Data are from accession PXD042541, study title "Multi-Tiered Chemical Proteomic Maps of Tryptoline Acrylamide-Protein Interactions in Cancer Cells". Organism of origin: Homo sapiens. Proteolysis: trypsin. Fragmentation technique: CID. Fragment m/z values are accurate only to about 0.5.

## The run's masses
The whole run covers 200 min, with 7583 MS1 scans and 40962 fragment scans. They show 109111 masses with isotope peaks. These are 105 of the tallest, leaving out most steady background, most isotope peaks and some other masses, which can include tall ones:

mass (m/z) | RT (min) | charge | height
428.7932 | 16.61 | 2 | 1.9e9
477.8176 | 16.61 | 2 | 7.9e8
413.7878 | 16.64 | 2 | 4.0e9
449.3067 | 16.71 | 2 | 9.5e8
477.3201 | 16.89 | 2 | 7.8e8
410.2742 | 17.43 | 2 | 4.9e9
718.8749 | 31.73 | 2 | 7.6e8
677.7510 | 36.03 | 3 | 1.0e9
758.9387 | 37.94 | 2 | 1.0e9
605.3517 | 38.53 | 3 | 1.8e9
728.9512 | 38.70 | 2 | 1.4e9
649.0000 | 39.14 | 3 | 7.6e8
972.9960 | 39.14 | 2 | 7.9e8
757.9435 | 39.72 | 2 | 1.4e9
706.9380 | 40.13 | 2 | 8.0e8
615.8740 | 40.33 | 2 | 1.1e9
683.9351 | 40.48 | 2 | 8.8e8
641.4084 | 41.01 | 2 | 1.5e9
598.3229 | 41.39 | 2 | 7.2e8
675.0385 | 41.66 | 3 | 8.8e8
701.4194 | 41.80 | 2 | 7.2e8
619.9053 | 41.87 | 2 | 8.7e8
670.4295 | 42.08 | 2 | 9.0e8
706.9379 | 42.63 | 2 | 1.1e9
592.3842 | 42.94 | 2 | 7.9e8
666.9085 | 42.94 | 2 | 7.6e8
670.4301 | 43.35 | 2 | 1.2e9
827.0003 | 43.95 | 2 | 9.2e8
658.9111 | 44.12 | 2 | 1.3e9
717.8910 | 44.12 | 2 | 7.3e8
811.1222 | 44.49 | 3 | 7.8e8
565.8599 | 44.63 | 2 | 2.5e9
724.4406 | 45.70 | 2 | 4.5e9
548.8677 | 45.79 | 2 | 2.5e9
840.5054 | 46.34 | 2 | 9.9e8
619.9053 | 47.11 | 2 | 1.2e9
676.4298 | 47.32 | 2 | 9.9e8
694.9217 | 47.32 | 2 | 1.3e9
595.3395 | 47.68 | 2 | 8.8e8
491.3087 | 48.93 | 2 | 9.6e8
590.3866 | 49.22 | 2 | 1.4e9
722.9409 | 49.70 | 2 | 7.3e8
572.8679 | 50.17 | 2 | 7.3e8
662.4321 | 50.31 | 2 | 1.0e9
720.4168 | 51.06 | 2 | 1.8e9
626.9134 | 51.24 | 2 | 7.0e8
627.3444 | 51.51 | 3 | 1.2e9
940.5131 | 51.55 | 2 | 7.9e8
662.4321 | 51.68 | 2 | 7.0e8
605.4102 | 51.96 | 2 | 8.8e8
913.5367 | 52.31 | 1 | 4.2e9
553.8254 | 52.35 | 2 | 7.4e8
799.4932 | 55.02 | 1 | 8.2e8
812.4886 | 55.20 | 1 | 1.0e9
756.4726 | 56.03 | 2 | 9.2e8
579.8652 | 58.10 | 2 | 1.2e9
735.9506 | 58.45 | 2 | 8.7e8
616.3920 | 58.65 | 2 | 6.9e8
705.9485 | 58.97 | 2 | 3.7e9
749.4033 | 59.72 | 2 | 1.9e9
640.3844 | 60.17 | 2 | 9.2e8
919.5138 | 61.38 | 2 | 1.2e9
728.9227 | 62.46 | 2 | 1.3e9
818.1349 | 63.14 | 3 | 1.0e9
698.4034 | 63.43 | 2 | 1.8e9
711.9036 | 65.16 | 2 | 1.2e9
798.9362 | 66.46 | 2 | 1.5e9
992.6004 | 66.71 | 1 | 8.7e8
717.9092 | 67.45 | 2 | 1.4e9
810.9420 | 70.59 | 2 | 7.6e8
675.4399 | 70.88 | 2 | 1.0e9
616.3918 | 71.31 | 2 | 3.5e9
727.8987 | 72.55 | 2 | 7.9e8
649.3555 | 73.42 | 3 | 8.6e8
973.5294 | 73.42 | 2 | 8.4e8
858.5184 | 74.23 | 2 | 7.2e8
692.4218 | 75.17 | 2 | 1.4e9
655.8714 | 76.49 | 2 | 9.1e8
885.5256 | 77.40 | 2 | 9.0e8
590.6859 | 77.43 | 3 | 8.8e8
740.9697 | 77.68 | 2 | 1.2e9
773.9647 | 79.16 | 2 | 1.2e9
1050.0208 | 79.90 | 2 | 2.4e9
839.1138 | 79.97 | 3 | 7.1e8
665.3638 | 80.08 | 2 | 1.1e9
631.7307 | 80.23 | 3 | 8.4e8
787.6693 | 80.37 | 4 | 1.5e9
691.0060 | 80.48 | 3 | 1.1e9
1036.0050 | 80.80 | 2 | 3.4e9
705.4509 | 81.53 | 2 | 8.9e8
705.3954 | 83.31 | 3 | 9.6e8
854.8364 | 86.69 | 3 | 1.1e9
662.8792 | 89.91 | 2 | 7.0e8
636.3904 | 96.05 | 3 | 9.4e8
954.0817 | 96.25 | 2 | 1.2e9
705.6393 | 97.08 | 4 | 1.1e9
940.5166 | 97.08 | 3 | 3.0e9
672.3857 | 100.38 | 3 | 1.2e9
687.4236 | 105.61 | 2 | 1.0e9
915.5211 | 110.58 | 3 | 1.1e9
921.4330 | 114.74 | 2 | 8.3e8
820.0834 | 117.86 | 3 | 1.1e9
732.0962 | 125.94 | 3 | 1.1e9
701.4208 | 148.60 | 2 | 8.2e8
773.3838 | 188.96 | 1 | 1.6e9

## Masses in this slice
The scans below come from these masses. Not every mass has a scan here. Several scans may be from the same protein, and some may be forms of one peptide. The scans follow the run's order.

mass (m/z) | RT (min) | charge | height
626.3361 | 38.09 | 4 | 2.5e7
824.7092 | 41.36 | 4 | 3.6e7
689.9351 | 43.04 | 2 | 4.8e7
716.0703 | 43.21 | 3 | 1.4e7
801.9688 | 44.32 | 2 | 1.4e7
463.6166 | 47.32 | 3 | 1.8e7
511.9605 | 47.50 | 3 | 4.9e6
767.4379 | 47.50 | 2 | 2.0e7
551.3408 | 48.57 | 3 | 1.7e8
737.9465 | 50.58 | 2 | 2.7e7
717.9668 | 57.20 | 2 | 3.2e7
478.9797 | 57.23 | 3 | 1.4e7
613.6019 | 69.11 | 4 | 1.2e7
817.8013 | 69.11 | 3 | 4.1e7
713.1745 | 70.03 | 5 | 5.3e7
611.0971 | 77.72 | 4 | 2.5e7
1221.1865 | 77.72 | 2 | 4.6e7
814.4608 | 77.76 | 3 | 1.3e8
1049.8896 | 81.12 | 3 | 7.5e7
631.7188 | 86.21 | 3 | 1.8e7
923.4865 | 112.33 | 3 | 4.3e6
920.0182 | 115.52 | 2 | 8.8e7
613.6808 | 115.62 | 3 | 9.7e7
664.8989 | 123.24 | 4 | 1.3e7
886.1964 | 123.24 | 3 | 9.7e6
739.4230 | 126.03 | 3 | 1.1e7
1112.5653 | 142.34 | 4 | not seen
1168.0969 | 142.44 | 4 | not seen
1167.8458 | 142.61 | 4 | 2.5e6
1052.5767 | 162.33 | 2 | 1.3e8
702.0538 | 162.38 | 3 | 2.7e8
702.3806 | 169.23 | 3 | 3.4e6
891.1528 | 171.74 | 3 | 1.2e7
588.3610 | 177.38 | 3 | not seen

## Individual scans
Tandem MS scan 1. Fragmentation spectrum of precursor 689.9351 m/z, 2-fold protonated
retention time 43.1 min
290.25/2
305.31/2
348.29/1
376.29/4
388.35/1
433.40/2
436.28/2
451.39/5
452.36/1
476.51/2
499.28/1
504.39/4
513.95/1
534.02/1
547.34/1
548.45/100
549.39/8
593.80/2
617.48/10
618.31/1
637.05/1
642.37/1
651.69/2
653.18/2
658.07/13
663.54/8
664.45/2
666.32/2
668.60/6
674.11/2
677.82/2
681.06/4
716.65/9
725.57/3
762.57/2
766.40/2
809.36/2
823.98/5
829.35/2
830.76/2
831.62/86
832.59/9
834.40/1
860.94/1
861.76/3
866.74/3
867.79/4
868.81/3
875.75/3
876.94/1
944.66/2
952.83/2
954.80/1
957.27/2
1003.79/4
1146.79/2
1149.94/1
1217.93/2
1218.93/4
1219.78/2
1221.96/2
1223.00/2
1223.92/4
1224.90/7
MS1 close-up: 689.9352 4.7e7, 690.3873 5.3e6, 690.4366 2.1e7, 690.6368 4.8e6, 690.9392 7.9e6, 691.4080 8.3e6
Identified fragments:
y1 451.39
y2 548.45
y3 663.54
y4 762.57
y5 875.75
y7 1003.79
b1 376.29
b3 504.39
b4 617.48
b5 716.65
b6 831.62
a3 476.51
prec-18(2+) 681.06
y1 M+1 452.36
y2 M+1 549.39
b4 M+1 618.31
y3 M+1 664.45
b6 M+1 832.59
y5 M+1 876.94
Top candidate: [TMTpro]-AGALVDPK[TMTpro] [secure, 99%]

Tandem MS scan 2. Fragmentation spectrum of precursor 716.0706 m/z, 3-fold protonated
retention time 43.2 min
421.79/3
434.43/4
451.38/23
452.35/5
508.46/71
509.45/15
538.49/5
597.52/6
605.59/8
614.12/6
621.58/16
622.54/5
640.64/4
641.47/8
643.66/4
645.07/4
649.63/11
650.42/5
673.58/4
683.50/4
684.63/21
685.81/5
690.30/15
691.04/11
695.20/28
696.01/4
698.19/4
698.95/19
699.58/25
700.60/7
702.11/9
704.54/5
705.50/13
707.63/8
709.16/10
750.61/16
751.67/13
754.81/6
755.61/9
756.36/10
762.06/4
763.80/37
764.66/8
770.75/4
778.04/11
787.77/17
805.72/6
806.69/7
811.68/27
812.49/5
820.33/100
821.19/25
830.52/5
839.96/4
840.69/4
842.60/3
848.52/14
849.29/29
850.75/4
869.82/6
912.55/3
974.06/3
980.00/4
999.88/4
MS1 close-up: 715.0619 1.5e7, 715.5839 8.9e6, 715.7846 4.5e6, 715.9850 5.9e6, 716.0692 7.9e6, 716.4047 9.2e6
Identified fragments:
y1 451.38
y2 508.46
y3 621.58
y4 750.61
b8(2+) 649.63
b9(2+) 698.95
b10(2+) 763.80
b11(2+) 820.33
y1-17 434.43
b12(2+) or y12-18(2+) 848.52
y1 M+1 452.35
y2 M+1 509.45
y3 M+1 622.54
Top candidate: K[TMTpro]LENC[Carbamidomethyl]NYAVELGK[TMTpro] [uncertain, 60%]

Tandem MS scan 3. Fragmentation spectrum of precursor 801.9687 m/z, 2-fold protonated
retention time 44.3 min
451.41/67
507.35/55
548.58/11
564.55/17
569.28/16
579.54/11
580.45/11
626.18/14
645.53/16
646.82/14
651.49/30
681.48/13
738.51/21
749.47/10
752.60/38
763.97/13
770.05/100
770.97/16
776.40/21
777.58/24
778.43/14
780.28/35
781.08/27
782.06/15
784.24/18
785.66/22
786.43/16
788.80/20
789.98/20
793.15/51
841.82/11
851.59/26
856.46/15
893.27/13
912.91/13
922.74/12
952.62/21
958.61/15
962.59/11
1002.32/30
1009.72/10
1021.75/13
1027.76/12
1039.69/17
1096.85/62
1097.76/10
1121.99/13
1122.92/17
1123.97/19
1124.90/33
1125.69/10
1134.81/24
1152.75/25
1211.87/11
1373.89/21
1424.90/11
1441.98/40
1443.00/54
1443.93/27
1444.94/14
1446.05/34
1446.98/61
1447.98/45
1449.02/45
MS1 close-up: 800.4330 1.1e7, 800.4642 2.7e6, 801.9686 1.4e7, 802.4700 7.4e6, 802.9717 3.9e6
Identified fragments:
y1 451.41
y2 564.55
y3 651.49
y4 752.60
y6 922.74
y7 1009.72
y8 1096.85
y9 1211.87
b2 507.35
b4 681.48
b5 738.51
b6 851.59
b7 952.62
b8 1039.69
b9 1152.75
b9-18 1134.81
prec-18(2+) 793.15
y8 M+1 1097.76
Top candidate: [TMTpro]-SDSSGLTSLK[TMTpro] [secure, 99%]

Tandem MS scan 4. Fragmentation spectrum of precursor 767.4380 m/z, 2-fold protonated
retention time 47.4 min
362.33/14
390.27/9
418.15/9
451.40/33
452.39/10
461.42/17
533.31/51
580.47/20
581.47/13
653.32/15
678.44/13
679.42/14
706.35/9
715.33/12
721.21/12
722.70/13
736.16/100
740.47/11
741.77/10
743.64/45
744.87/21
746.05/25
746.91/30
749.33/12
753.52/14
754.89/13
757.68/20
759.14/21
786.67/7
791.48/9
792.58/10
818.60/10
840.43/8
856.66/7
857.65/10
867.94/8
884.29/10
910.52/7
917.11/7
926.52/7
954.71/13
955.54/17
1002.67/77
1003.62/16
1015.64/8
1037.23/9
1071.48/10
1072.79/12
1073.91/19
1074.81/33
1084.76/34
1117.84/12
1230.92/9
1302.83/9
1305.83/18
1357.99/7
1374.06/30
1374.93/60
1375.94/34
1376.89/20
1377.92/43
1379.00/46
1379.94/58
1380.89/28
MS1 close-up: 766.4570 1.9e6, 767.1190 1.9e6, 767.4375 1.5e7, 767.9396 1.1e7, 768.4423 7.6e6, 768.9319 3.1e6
Identified fragments:
y1 451.40
y2 580.47
y3 743.64
y4 856.66
b1 362.33
b2 461.42
b4 678.44
b5 791.48
b6 954.71
a6 926.52
y1 M+1 452.39
Top candidate: [TMTpro]-GVGC[Carbamidomethyl]LYEK[TMTpro] [probable, 90%]

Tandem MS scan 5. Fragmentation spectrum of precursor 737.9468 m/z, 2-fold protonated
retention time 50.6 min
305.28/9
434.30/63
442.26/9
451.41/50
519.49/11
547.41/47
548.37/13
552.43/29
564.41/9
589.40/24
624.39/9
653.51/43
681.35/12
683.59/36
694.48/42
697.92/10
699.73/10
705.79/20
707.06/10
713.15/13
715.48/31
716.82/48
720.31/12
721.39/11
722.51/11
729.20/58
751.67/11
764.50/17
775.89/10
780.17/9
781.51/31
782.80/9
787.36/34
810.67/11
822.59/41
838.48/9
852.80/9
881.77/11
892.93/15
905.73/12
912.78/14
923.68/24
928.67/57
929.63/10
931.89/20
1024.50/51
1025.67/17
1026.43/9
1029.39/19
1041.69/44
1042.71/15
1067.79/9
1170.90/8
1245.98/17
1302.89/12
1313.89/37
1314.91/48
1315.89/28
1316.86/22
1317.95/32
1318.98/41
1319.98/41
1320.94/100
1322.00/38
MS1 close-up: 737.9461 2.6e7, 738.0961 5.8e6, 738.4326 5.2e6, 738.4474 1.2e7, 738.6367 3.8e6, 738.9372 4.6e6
Identified fragments:
y1 451.41
y2 552.43
y3 653.51
y4 781.51
y5 928.67
y6 1041.69
b1 434.30
b2 547.41
b3 694.48
b4 822.59
b5 923.68
b6 1024.50
y4-17 764.50
a2 519.49
prec-18(2+) 729.20
b2 M+1 548.37
y5 M+1 929.63
b6 M+1 1025.67
y6 M+1 1042.71
Top candidate: [TMTpro]-EIFQTTK[TMTpro] [secure, 99%]

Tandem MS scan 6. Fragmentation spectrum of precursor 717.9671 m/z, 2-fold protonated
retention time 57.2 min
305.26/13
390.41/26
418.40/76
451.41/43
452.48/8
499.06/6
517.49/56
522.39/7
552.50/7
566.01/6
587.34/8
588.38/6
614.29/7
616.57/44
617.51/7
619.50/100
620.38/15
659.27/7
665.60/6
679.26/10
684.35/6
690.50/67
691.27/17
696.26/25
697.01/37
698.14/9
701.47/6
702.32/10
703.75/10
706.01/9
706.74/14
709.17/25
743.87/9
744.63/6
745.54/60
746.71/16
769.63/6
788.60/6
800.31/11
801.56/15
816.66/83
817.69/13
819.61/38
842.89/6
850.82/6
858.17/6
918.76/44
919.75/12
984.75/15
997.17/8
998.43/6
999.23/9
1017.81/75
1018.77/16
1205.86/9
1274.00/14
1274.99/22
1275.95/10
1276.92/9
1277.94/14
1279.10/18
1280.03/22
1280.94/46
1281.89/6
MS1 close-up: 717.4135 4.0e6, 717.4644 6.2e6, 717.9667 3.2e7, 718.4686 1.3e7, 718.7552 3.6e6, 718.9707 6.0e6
Identified fragments:
y1 451.41
y2 522.39
y3 619.50
y4 690.50
y5 819.61
y6 918.76
y7 1017.81
b1 418.40
b2 517.49
b3 616.57
b4 745.54
b5 816.66
b7 984.75
y5-18 801.56
a1 390.41
a5 788.60
prec-18(2+) 709.17
y1 M+1 452.48
b3 M+1 617.51
y3 M+1 620.38
b4 M+1 746.71
b5 M+1 817.69
y6 M+1 919.75
y7 M+1 1018.77
Top candidate: [TMTpro]-IVVEAPAK[TMTpro] [secure, 99%]

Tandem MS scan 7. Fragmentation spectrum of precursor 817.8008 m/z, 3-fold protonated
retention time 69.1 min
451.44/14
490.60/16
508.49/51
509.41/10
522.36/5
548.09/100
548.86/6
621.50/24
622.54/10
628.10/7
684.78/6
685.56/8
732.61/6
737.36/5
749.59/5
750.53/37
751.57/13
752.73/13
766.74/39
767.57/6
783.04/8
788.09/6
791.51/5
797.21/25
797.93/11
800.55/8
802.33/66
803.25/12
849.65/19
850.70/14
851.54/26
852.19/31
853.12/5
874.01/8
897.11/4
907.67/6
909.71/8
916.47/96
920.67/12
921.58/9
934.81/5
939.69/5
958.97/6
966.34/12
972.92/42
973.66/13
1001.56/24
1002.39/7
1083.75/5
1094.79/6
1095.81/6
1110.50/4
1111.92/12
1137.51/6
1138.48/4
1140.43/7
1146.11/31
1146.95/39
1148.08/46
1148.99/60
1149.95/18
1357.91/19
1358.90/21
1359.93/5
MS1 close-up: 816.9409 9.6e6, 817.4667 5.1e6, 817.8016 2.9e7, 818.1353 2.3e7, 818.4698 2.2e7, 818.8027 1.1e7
Identified fragments:
y1 451.44
y2 508.49
y3 621.50
y4 750.53
y5 849.65
y6 920.67
y7 1083.75
y9 1357.91
b3(2+) 490.60
b4 1094.79
b4(2+) 548.09
b5(2+) 628.10
b7(2+) 766.74
b8(2+) 802.33
b9(2+) 851.54
b10(2+) 916.47
b11(2+) 972.92
y4-18 732.61
y2 M+1 509.41
y3 M+1 622.54
y4 M+1 751.57
y6 M+1 921.58
Top candidate: [TMTpro]-K[TMTpro]LEN[Deamidated]C[Carbamidomethyl]NYAVELGK[TMTpro] [secure, 98%]

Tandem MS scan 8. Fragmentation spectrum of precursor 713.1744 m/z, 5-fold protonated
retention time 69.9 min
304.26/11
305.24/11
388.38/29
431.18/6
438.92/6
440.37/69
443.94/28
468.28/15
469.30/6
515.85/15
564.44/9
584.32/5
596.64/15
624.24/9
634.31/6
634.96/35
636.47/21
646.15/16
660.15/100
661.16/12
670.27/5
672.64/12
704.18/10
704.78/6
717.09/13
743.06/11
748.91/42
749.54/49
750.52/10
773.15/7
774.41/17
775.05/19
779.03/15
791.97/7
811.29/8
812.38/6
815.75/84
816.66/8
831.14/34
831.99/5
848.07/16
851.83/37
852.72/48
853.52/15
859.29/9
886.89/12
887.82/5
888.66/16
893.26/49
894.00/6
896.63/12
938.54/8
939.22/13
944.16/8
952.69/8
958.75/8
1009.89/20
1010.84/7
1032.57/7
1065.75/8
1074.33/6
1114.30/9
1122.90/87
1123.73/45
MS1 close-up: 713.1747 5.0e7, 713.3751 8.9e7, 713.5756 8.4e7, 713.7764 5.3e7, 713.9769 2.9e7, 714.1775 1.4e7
Identified fragments:
y2 304.26
y7(2+) 438.92
y12(2+) 717.09
y13(2+) 774.41
y14(2+) 831.14
y15(2+) 888.66
y16(2+) 952.69
y17(2+) 1009.89
y18(2+) 1074.33
y19(2+) 1122.90
y19(3+) 748.91
y20(3+) 893.26
y24(3+) 1032.57
b1 468.28
b3 636.47
b4 749.54
b5(2+) 443.94
b6(2+) 660.15
b10(2+) 894.00
b16(3+) 815.75
a1 440.37
b1 M+1 469.30
b4 M+1 750.52
Top candidate: [TMTpro]-YPALHK[TMTpro]PENQDIDWGALEGETREER [secure, 99%]

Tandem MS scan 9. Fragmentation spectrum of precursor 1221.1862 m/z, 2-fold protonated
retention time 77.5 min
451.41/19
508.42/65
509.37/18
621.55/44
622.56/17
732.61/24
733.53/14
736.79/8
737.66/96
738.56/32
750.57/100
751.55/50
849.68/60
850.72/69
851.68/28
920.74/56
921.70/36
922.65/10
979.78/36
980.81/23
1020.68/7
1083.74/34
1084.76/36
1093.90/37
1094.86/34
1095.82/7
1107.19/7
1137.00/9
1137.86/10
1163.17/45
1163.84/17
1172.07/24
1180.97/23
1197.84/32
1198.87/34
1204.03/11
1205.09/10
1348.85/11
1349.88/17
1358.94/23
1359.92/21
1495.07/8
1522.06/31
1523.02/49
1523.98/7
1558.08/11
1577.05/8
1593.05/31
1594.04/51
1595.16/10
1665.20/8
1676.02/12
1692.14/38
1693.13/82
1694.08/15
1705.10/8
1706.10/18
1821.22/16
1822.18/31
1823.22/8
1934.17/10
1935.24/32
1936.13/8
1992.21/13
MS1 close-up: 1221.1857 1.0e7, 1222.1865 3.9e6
Relative to scan 7, this peptide measures about 10.02 Da lighter. The peaks in common include scan 7's y1, y2, y3, y4, y5, y6 and y7.
Identified fragments:
y1 451.41
y2 508.42
y3 621.55
y4 750.57
y5 849.68
y6 920.74
y7 1083.74
y8 1197.84
y9 1348.85
y12 1705.10
b1 737.66
b2 850.72
b3 979.78
b4 1093.90
b6 1358.94
b7 1522.06
b8 1593.05
b9 1692.14
b10 1821.22
b11 1934.17
y4-18 732.61
y2 M+1 509.37
y3 M+1 622.56
b1 M+1 738.56
y4 M+1 751.55
b2 M+1 851.68
y6 M+1 921.70
b3 M+1 980.81
b6 M+1 1359.92
Top candidate: [TMTpro]-K[TMTpro]LENC[Trioxidation]NYAVELGK[TMTpro] [probable, 90%]

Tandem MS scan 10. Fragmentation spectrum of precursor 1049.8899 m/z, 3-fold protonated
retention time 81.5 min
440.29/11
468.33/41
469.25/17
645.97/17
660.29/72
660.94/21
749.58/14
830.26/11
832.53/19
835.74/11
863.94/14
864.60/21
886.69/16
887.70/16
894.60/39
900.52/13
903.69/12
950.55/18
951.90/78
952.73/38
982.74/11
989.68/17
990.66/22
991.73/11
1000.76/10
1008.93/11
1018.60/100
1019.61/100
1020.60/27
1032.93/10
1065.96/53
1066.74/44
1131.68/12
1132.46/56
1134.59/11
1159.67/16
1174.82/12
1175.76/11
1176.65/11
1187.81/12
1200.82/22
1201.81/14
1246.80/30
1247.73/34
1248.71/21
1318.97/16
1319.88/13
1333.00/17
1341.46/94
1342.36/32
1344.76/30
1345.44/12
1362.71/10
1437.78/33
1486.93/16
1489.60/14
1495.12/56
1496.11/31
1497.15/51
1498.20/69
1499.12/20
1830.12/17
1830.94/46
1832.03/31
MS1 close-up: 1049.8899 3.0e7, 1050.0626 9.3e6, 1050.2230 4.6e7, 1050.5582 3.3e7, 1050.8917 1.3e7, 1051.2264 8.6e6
Relative to scan 8, this peptide measures about 414.19 Da lighter. Recurring here: that scan's b1, b4 and b6(2+).
Identified fragments:
y8 832.53
y9 1018.60
y11 1246.80
y13 1489.60
y16 1830.12
y17(2+) 1131.68
b1 468.33
b4 749.58
b5 886.69
b6 1318.97
b6(2+) 660.29
b9(2+) 830.26
b11(2+) 951.90
b13(2+) 1065.96
a1 440.29
b1 M+1 469.25
b6 M+1 1319.88
Top candidate: [TMTpro]-YPALHK[TMTpro]PENQDIDWGALEGETR [probable, 90%]

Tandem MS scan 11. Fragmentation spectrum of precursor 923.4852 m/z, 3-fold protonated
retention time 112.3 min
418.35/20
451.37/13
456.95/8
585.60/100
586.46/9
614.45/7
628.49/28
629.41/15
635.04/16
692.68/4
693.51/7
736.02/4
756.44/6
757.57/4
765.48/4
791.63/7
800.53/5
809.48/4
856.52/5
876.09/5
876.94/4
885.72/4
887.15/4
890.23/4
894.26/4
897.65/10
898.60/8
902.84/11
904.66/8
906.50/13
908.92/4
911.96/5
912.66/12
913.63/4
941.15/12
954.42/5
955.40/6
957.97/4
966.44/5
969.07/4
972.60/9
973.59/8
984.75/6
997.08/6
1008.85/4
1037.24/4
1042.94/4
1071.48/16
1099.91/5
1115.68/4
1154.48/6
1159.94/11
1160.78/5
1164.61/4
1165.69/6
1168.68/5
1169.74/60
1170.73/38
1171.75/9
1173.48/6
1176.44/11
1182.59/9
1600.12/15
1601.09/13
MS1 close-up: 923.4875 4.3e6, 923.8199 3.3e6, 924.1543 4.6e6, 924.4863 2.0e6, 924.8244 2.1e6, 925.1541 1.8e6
Identified fragments:
y1 451.37
y2 614.45
y5 912.66
y5(2+) 456.95
y9(2+) 693.51
y16(2+) 1071.48
y18(2+) 1176.44
b1 418.35
b3 628.49
b5 885.72
b6 984.75
b9(2+) 635.04
b10(2+) 692.68
b11(2+) 736.02
b18(2+) 1159.94
y7(2+) or b8(2+) 585.60
y7 or b8 1169.74
b3 M+1 629.41
y5 M+1 913.63
Top candidate: [TMTpro]-IPIPC[Carbamidomethyl]VNAVDSEPC[Carbamidomethyl]PSNYK[TMTpro] [secure, 99%]

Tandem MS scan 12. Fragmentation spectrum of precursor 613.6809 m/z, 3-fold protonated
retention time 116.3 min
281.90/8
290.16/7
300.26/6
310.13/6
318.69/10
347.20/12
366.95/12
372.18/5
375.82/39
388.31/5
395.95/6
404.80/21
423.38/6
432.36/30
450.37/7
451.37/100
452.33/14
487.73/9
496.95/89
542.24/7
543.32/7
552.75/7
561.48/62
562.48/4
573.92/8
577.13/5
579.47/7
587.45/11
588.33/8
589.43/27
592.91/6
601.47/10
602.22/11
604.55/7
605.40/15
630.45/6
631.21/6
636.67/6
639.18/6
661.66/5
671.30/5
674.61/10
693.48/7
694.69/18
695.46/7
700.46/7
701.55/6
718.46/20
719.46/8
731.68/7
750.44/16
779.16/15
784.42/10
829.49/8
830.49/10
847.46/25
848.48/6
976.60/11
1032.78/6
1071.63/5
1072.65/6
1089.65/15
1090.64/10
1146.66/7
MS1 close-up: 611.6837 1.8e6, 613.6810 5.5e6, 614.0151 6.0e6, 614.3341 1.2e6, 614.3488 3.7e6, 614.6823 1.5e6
Identified fragments:
y1 451.37
y2 579.47
y3(2+) 318.69
y4 693.48
y4(2+) 347.20
y5 750.44
y5(2+) 375.82
y6(2+) 432.36
y7(2+) 496.95
y8(2+) 561.48
y10(2+) 674.61
y11(2+) 731.68
b5 605.40
b6 718.46
b7 847.46
b8 976.60
b9 1089.65
b10 1146.66
b10(2+) 573.92
b11(2+) 602.22
y12-18(2+) 779.16
b5-18 587.45
b6-18 700.46
b9-18 1071.63
b9-17 1072.65
b7-18 or y13-18(2+) 829.49
y1 M+1 452.33
b6 M+1 719.46
b7 M+1 848.48
b9 M+1 1090.64
Top candidate: YTLNILEEIGGGQK[TMTpro] [secure, 99%]

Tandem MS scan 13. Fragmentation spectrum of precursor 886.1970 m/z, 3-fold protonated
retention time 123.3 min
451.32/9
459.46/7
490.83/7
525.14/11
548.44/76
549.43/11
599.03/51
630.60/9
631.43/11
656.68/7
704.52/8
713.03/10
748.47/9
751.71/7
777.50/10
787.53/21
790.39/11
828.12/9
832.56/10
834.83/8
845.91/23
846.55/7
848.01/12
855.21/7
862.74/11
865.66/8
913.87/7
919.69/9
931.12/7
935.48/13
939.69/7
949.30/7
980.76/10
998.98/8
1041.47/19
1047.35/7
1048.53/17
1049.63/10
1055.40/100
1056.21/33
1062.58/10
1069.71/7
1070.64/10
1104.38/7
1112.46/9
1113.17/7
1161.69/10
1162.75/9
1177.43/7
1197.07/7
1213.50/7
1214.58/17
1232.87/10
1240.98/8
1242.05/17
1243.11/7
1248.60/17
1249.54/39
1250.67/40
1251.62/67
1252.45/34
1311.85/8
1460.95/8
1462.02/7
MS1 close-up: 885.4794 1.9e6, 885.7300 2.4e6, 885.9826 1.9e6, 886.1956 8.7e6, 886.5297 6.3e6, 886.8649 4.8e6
Identified fragments:
y1 451.32
y2 548.44
y3 980.76
y3(2+) 490.83
y5(2+) 599.03
y6 1311.85
y7(2+) 713.03
y8(2+) 748.47
y15(2+) 1112.46
b4 777.50
b6 935.48
b7 1048.53
b8 1161.69
b9 1232.87
b11 1460.95
b14(2+) 1055.40
b5-18 846.55
y2 M+1 549.43
b7 M+1 1049.63
b11 M+1 1462.02
Top candidate: [TMTpro]-ETLESALIALDSEK[TMTpro]PK[TMTpro] [secure, 99%]

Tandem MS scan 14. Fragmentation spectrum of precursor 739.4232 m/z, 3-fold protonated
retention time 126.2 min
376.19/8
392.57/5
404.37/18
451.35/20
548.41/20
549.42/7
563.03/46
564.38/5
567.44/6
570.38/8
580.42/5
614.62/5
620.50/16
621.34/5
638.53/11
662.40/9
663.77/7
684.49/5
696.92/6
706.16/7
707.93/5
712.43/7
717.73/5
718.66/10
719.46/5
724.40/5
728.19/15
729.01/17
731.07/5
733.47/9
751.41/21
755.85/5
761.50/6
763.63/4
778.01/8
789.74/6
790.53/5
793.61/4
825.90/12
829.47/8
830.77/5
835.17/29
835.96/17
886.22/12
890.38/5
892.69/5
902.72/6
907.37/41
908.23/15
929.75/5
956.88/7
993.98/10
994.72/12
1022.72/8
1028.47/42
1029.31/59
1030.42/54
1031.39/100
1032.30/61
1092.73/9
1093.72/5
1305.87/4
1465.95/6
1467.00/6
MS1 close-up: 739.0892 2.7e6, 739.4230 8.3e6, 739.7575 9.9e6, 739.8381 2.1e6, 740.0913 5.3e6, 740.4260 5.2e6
Identified fragments: -
Top candidate: unknown

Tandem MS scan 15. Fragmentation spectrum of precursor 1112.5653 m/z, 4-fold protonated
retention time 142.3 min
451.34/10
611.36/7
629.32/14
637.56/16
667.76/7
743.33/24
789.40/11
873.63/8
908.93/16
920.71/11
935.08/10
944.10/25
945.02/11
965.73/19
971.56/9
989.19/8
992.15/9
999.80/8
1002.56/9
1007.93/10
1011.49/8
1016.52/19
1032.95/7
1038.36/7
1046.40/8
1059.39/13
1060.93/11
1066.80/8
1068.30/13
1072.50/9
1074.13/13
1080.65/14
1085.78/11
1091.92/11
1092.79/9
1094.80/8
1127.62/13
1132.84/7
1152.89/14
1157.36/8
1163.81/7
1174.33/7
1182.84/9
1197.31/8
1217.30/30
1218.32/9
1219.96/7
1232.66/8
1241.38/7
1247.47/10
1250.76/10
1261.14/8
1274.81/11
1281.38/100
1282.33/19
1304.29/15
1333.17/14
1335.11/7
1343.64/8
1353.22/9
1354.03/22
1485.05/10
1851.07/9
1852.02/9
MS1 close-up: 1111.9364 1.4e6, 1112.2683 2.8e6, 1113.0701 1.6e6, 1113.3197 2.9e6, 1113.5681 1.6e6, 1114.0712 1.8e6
Identified fragments:
y1 451.34
y6 1016.52
y7 1163.81
y14(2+) 944.10
y16(2+) 1072.50
b5(2+) 611.36
b6(2+) 667.76
b8(2+) 789.40
b10(2+) 873.63
b11(2+) 908.93
b12(2+) 965.73
b16(2+) 1152.89
b17(2+) 1217.30
b18(2+) 1281.38
y8-18 1232.66
y8 or y20-18(2+) 1250.76
Top candidate: [TMTpro]-EK[TMTpro]PEEIQDPAALTSDAEQPSGFTFSFFDSDTK[TMTpro] [secure, 99%]

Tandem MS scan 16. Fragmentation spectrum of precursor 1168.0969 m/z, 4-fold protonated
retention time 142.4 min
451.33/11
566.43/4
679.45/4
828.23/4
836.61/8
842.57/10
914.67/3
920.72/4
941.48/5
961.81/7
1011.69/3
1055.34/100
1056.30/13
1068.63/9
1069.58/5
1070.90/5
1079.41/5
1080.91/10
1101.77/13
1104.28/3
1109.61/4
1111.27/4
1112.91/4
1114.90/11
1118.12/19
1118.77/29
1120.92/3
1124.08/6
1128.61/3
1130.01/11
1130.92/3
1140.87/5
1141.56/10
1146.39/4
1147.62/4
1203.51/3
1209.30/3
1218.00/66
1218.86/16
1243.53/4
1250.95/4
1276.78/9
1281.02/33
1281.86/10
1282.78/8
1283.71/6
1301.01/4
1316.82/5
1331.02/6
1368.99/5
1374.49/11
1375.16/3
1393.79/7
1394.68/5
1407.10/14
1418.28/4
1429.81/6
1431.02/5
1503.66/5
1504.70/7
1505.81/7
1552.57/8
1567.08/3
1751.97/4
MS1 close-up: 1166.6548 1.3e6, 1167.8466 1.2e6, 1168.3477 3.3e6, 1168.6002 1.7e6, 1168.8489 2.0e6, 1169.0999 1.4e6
Identified fragments:
y1 451.33
y2 566.43
y3 679.45
y4 842.57
y5 941.48
y9 1429.81
y17(2+) 1118.12
y20(2+) 1281.02
b5 914.67
b13(2+) 836.61
b15(2+) 920.72
b18(2+) 1055.34
b21(2+) 1218.00
b24(2+) 1374.49
b29(3+) 1080.91
b30(3+) 1130.01
b34(3+) 1276.78
b37(3+) or y23-17(2+) 1407.10
Top candidate: [TMTpro]-LYYGLSEGEAAGRPAGPDPLDPTDLNGAHFDPEVYLDK[TMTpro] selected as M+1 [probable, 85%] or [TMTpro]-LYYGLSEGEAAGRPAGPDPLDPTDLN[Deamidated]GAHFDPEVYLDK[TMTpro] [outside chance, 10%]

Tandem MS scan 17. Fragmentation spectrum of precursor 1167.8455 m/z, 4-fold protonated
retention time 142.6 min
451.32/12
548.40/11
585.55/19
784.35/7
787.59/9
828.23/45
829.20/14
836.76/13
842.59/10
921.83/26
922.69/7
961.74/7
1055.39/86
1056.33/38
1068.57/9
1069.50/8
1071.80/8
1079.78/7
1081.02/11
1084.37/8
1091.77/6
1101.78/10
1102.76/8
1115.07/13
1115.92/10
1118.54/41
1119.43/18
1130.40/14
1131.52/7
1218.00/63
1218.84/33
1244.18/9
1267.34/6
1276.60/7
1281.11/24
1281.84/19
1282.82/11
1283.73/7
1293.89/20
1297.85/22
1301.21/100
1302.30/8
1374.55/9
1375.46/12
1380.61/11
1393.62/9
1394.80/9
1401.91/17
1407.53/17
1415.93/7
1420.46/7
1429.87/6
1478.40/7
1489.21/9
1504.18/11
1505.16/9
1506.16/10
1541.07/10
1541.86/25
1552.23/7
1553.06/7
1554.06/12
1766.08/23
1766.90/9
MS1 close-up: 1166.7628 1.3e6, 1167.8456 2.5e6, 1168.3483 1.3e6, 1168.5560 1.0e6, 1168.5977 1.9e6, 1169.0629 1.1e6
Identified fragments:
y1 451.32
y4 842.59
y9 1429.87
y20(2+) 1281.11
y29(3+) 1118.54
b7 1130.40
b13(2+) 836.76
b18(2+) 1055.39
b21(2+) 1218.00
b24(2+) 1374.55
b28(2+) 1552.23
b34(3+) 1276.60
y2-18 548.40
b7 M+1 1131.52
Top candidate: [TMTpro]-LYYGLSEGEAAGRPAGPDPLDPTDLNGAHFDPEVYLDK[TMTpro] [probable, 90%]

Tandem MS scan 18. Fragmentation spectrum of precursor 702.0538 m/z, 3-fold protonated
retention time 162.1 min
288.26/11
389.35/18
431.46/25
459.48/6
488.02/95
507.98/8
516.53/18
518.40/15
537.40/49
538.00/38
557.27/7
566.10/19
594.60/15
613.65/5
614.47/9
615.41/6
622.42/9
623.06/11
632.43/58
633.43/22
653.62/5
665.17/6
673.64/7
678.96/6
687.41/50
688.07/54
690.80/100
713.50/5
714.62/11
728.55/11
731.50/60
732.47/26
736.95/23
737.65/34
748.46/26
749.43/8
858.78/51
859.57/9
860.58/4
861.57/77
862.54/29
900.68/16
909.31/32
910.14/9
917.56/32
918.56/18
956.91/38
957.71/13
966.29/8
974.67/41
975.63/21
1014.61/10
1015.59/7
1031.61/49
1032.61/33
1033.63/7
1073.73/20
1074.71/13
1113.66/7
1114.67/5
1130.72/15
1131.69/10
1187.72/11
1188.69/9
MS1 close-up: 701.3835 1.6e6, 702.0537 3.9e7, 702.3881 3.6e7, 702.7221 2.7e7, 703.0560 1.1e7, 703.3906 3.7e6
Identified fragments:
y2 288.26
y3 389.35
y5 632.43
y6 731.50
y7 917.56
y7(2+) 459.48
y8 1031.61
y8(2+) 516.53
y9 1130.72
y9(2+) 566.10
y10(2+) 622.42
b4 748.46
b5 861.57
b5(2+) 431.46
b6 974.67
b6(2+) 488.02
b7 1073.73
b7(2+) 537.40
b8 1187.72
b8(2+) 594.60
b9(2+) 687.41
b12(2+) 858.78
b13(2+) 909.31
y6-18 713.50
y8-17 1014.61
y9-17 1113.66
y10-18(2+) 613.65
y4 or b2 518.40
y6 M+1 732.47
b4 M+1 749.43
b5 M+1 862.54
y7 M+1 918.56
b6 M+1 975.63
y8-17 M+1 1015.59
y8 M+1 1032.61
b7 M+1 1074.71
y9-17 M+1 1114.67
y9 M+1 1131.69
b8 M+1 1188.69
Top candidate: [TMTpro]-VNDDIIVNWVNETLR [secure, 99%]

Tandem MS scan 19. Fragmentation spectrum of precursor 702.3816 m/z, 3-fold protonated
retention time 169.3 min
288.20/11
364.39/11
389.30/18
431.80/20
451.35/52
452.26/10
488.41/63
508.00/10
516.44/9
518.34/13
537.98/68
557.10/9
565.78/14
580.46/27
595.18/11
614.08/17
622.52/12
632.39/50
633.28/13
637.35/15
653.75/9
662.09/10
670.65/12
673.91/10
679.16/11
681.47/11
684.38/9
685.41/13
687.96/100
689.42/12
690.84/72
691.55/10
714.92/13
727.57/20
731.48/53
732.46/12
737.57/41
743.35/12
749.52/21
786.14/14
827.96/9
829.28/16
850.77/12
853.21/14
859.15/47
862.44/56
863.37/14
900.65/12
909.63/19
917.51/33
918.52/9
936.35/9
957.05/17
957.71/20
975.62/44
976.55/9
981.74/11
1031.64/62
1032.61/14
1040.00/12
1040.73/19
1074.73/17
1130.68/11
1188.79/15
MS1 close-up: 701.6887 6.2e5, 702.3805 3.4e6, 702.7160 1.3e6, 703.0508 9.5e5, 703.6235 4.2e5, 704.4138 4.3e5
Relative to scan 18, this peptide measures about 0.98 Da heavier. The peaks in common include that scan's y5, y6, y7, y8, y8(2+), y9, y9(2+) and y10(2+).
Identified fragments:
y2 288.20
y3 389.30
y4 518.34
y5 632.39
y6 731.48
y7 917.51
y8 1031.64
y8(2+) 516.44
y9 1130.68
y9(2+) 565.78
y10(2+) 622.52
b4 749.52
b5 862.44
b6 975.62
b6(2+) 488.41
b7 1074.73
b7(2+) 537.98
b8 1188.79
b8(2+) 595.18
b9(2+) 687.96
b10(2+) 737.57
b12(2+) 859.15
b13(2+) 909.63
b14-18(2+) 957.05
y11(2+) or b9-18(2+) 679.16
y5 M+1 633.28
y6 M+1 732.46
b5 M+1 863.37
y7 M+1 918.52
b6 M+1 976.55
y8 M+1 1032.61
Top candidate: [TMTpro]-VN[Deamidated]DDIIVNWVNETLR [probable, 85%]

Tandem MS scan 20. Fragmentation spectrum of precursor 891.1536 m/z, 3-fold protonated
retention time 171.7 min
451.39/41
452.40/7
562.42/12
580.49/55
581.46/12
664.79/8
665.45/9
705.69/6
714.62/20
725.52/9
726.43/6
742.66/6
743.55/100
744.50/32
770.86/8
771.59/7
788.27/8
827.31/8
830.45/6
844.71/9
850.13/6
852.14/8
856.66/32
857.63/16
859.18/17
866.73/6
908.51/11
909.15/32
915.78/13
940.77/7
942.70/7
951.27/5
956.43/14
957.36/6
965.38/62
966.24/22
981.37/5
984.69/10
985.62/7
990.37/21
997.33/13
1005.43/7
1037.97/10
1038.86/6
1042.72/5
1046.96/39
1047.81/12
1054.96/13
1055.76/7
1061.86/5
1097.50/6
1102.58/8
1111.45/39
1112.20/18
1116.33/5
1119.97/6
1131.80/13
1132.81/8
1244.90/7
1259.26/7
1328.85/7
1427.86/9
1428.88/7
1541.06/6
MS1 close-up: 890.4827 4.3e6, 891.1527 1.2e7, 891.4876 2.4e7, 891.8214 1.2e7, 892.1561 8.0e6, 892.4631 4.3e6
Identified fragments:
y1 451.39
y2 580.49
y3 743.55
y4 856.66
y5 984.69
y6 1131.80
y7 1244.90
b8 942.70
b12 1328.85
b13 1427.86
b14 1541.06
b14(2+) 770.86
b15(2+) 844.71
b16(2+) 908.51
b17(2+) 965.38
b18(2+) 1046.96
b19(2+) 1111.45
y2-18 562.42
y3-18 725.52
b13(2+) or b6 714.62
y1 M+1 452.40
y2 M+1 581.46
y3 M+1 744.50
y4 M+1 857.63
y5 M+1 985.62
y6 M+1 1132.81
b13 M+1 1428.88
Top candidate: VNHLYSDLSDALVIFQLYEK[TMTpro] [secure, 99%]

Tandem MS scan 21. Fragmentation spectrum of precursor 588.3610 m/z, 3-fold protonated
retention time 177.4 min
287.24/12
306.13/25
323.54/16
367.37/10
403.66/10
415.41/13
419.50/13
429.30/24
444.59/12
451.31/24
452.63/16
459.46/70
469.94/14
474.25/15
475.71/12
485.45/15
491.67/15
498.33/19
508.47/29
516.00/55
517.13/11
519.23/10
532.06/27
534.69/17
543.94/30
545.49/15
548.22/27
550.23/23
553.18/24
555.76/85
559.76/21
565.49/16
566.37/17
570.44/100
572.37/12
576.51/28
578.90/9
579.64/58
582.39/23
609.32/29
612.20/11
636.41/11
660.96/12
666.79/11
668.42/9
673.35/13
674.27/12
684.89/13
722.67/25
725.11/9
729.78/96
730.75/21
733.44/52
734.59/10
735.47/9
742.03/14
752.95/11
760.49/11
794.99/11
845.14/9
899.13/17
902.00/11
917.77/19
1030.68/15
Identified fragments:
y2 306.13
y5 733.44
y9(2+) 572.37
b2 519.23
b6(2+) 459.46
b10(2+) 729.78
b11(2+) 794.99
y5(2+) or b4(2+) 367.37
y8(2+) or b7(2+) 516.00
b7 or y8 1030.68
y5 M+1 734.59
Top candidate: [TMTpro]-TLTLALIWQLMR [probable, 90%]

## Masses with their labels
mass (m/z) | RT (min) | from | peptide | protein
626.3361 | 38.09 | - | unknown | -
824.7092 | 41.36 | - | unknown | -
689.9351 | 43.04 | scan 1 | [TMTpro]-AGALVDPK[TMTpro] | EHMT1
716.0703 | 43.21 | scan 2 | K[TMTpro]LENC[Carbamidomethyl]NYAVELGK[TMTpro] (uncertain) | LCP1 (or a close relative), if the peptide is right
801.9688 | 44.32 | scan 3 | [TMTpro]-SDSSGLTSLK[TMTpro] | NOL8
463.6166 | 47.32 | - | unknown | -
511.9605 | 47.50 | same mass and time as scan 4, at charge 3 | [TMTpro]-GVGC[Carbamidomethyl]LYEK[TMTpro] | NOL8
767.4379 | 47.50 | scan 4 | [TMTpro]-GVGC[Carbamidomethyl]LYEK[TMTpro] | NOL8
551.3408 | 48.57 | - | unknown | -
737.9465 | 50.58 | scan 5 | [TMTpro]-EIFQTTK[TMTpro] | NOL8
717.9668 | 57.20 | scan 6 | [TMTpro]-IVVEAPAK[TMTpro] | ORC6
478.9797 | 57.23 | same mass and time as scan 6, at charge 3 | [TMTpro]-IVVEAPAK[TMTpro] | ORC6
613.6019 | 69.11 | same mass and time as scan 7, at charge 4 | [TMTpro]-K[TMTpro]LEN[Deamidated]C[Carbamidomethyl]NYAVELGK[TMTpro] | LCP1 (or a close relative)
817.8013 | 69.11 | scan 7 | [TMTpro]-K[TMTpro]LEN[Deamidated]C[Carbamidomethyl]NYAVELGK[TMTpro] | LCP1 (or a close relative)
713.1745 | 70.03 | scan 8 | [TMTpro]-YPALHK[TMTpro]PENQDIDWGALEGETREER | LCP1
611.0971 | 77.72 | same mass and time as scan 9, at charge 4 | [TMTpro]-K[TMTpro]LENC[Trioxidation]NYAVELGK[TMTpro] | LCP1 (or a close relative)
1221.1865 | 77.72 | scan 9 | [TMTpro]-K[TMTpro]LENC[Trioxidation]NYAVELGK[TMTpro] | LCP1 (or a close relative)
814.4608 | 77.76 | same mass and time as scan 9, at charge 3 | [TMTpro]-K[TMTpro]LENC[Trioxidation]NYAVELGK[TMTpro] | LCP1 (or a close relative)
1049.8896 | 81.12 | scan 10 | [TMTpro]-YPALHK[TMTpro]PENQDIDWGALEGETR | LCP1
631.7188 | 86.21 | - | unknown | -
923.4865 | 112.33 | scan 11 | [TMTpro]-IPIPC[Carbamidomethyl]VNAVDSEPC[Carbamidomethyl]PSNYK[TMTpro] | EHMT1
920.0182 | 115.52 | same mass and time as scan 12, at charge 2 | YTLNILEEIGGGQK[TMTpro] | LCP1
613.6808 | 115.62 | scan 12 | YTLNILEEIGGGQK[TMTpro] | LCP1
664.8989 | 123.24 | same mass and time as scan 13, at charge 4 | [TMTpro]-ETLESALIALDSEK[TMTpro]PK[TMTpro] | EHMT1
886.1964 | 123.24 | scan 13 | [TMTpro]-ETLESALIALDSEK[TMTpro]PK[TMTpro] | EHMT1
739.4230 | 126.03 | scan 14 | unknown | -
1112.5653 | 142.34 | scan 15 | [TMTpro]-EK[TMTpro]PEEIQDPAALTSDAEQPSGFTFSFFDSDTK[TMTpro] | NOL8
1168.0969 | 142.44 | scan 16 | [TMTpro]-LYYGLSEGEAAGRPAGPDPLDPTDLNGAHFDPEVYLDK[TMTpro] selected as M+1 | VPS51
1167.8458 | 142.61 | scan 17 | [TMTpro]-LYYGLSEGEAAGRPAGPDPLDPTDLNGAHFDPEVYLDK[TMTpro] | VPS51
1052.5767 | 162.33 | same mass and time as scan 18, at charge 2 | [TMTpro]-VNDDIIVNWVNETLR | LCP1
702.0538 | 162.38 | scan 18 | [TMTpro]-VNDDIIVNWVNETLR | LCP1
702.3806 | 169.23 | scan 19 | [TMTpro]-VN[Deamidated]DDIIVNWVNETLR | LCP1
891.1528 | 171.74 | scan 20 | VNHLYSDLSDALVIFQLYEK[TMTpro] | LCP1
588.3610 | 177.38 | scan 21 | [TMTpro]-TLTLALIWQLMR | LCP1

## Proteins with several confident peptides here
- Scans 1, 11 and 13: 3 peptides of Histone-lysine N-methyltransferase EHMT1 (EHMT1, Q9H9B1). These scans cover residues 718-733, 828-835 and 1021-1039 of its 1298 residues.
- Scans 3, 4, 5 and 15: 4 peptides of Nucleolar protein 8 (NOL8, Q76FK4). These scans cover residues 575-582, 712-721, 999-1005 and 1023-1054 of its 1167 residues.
- Scans 7, 8, 9, 10, 12, 18, 19, 20 and 21: 7 peptides of Plastin-2 (LCP1, P13796). These scans cover residues 374-398, 413-432, 456-468, 489-500 and 502-530 of its 627 residues. 1 of the peptides could also come from a close relative. Scan 2 may belong here too.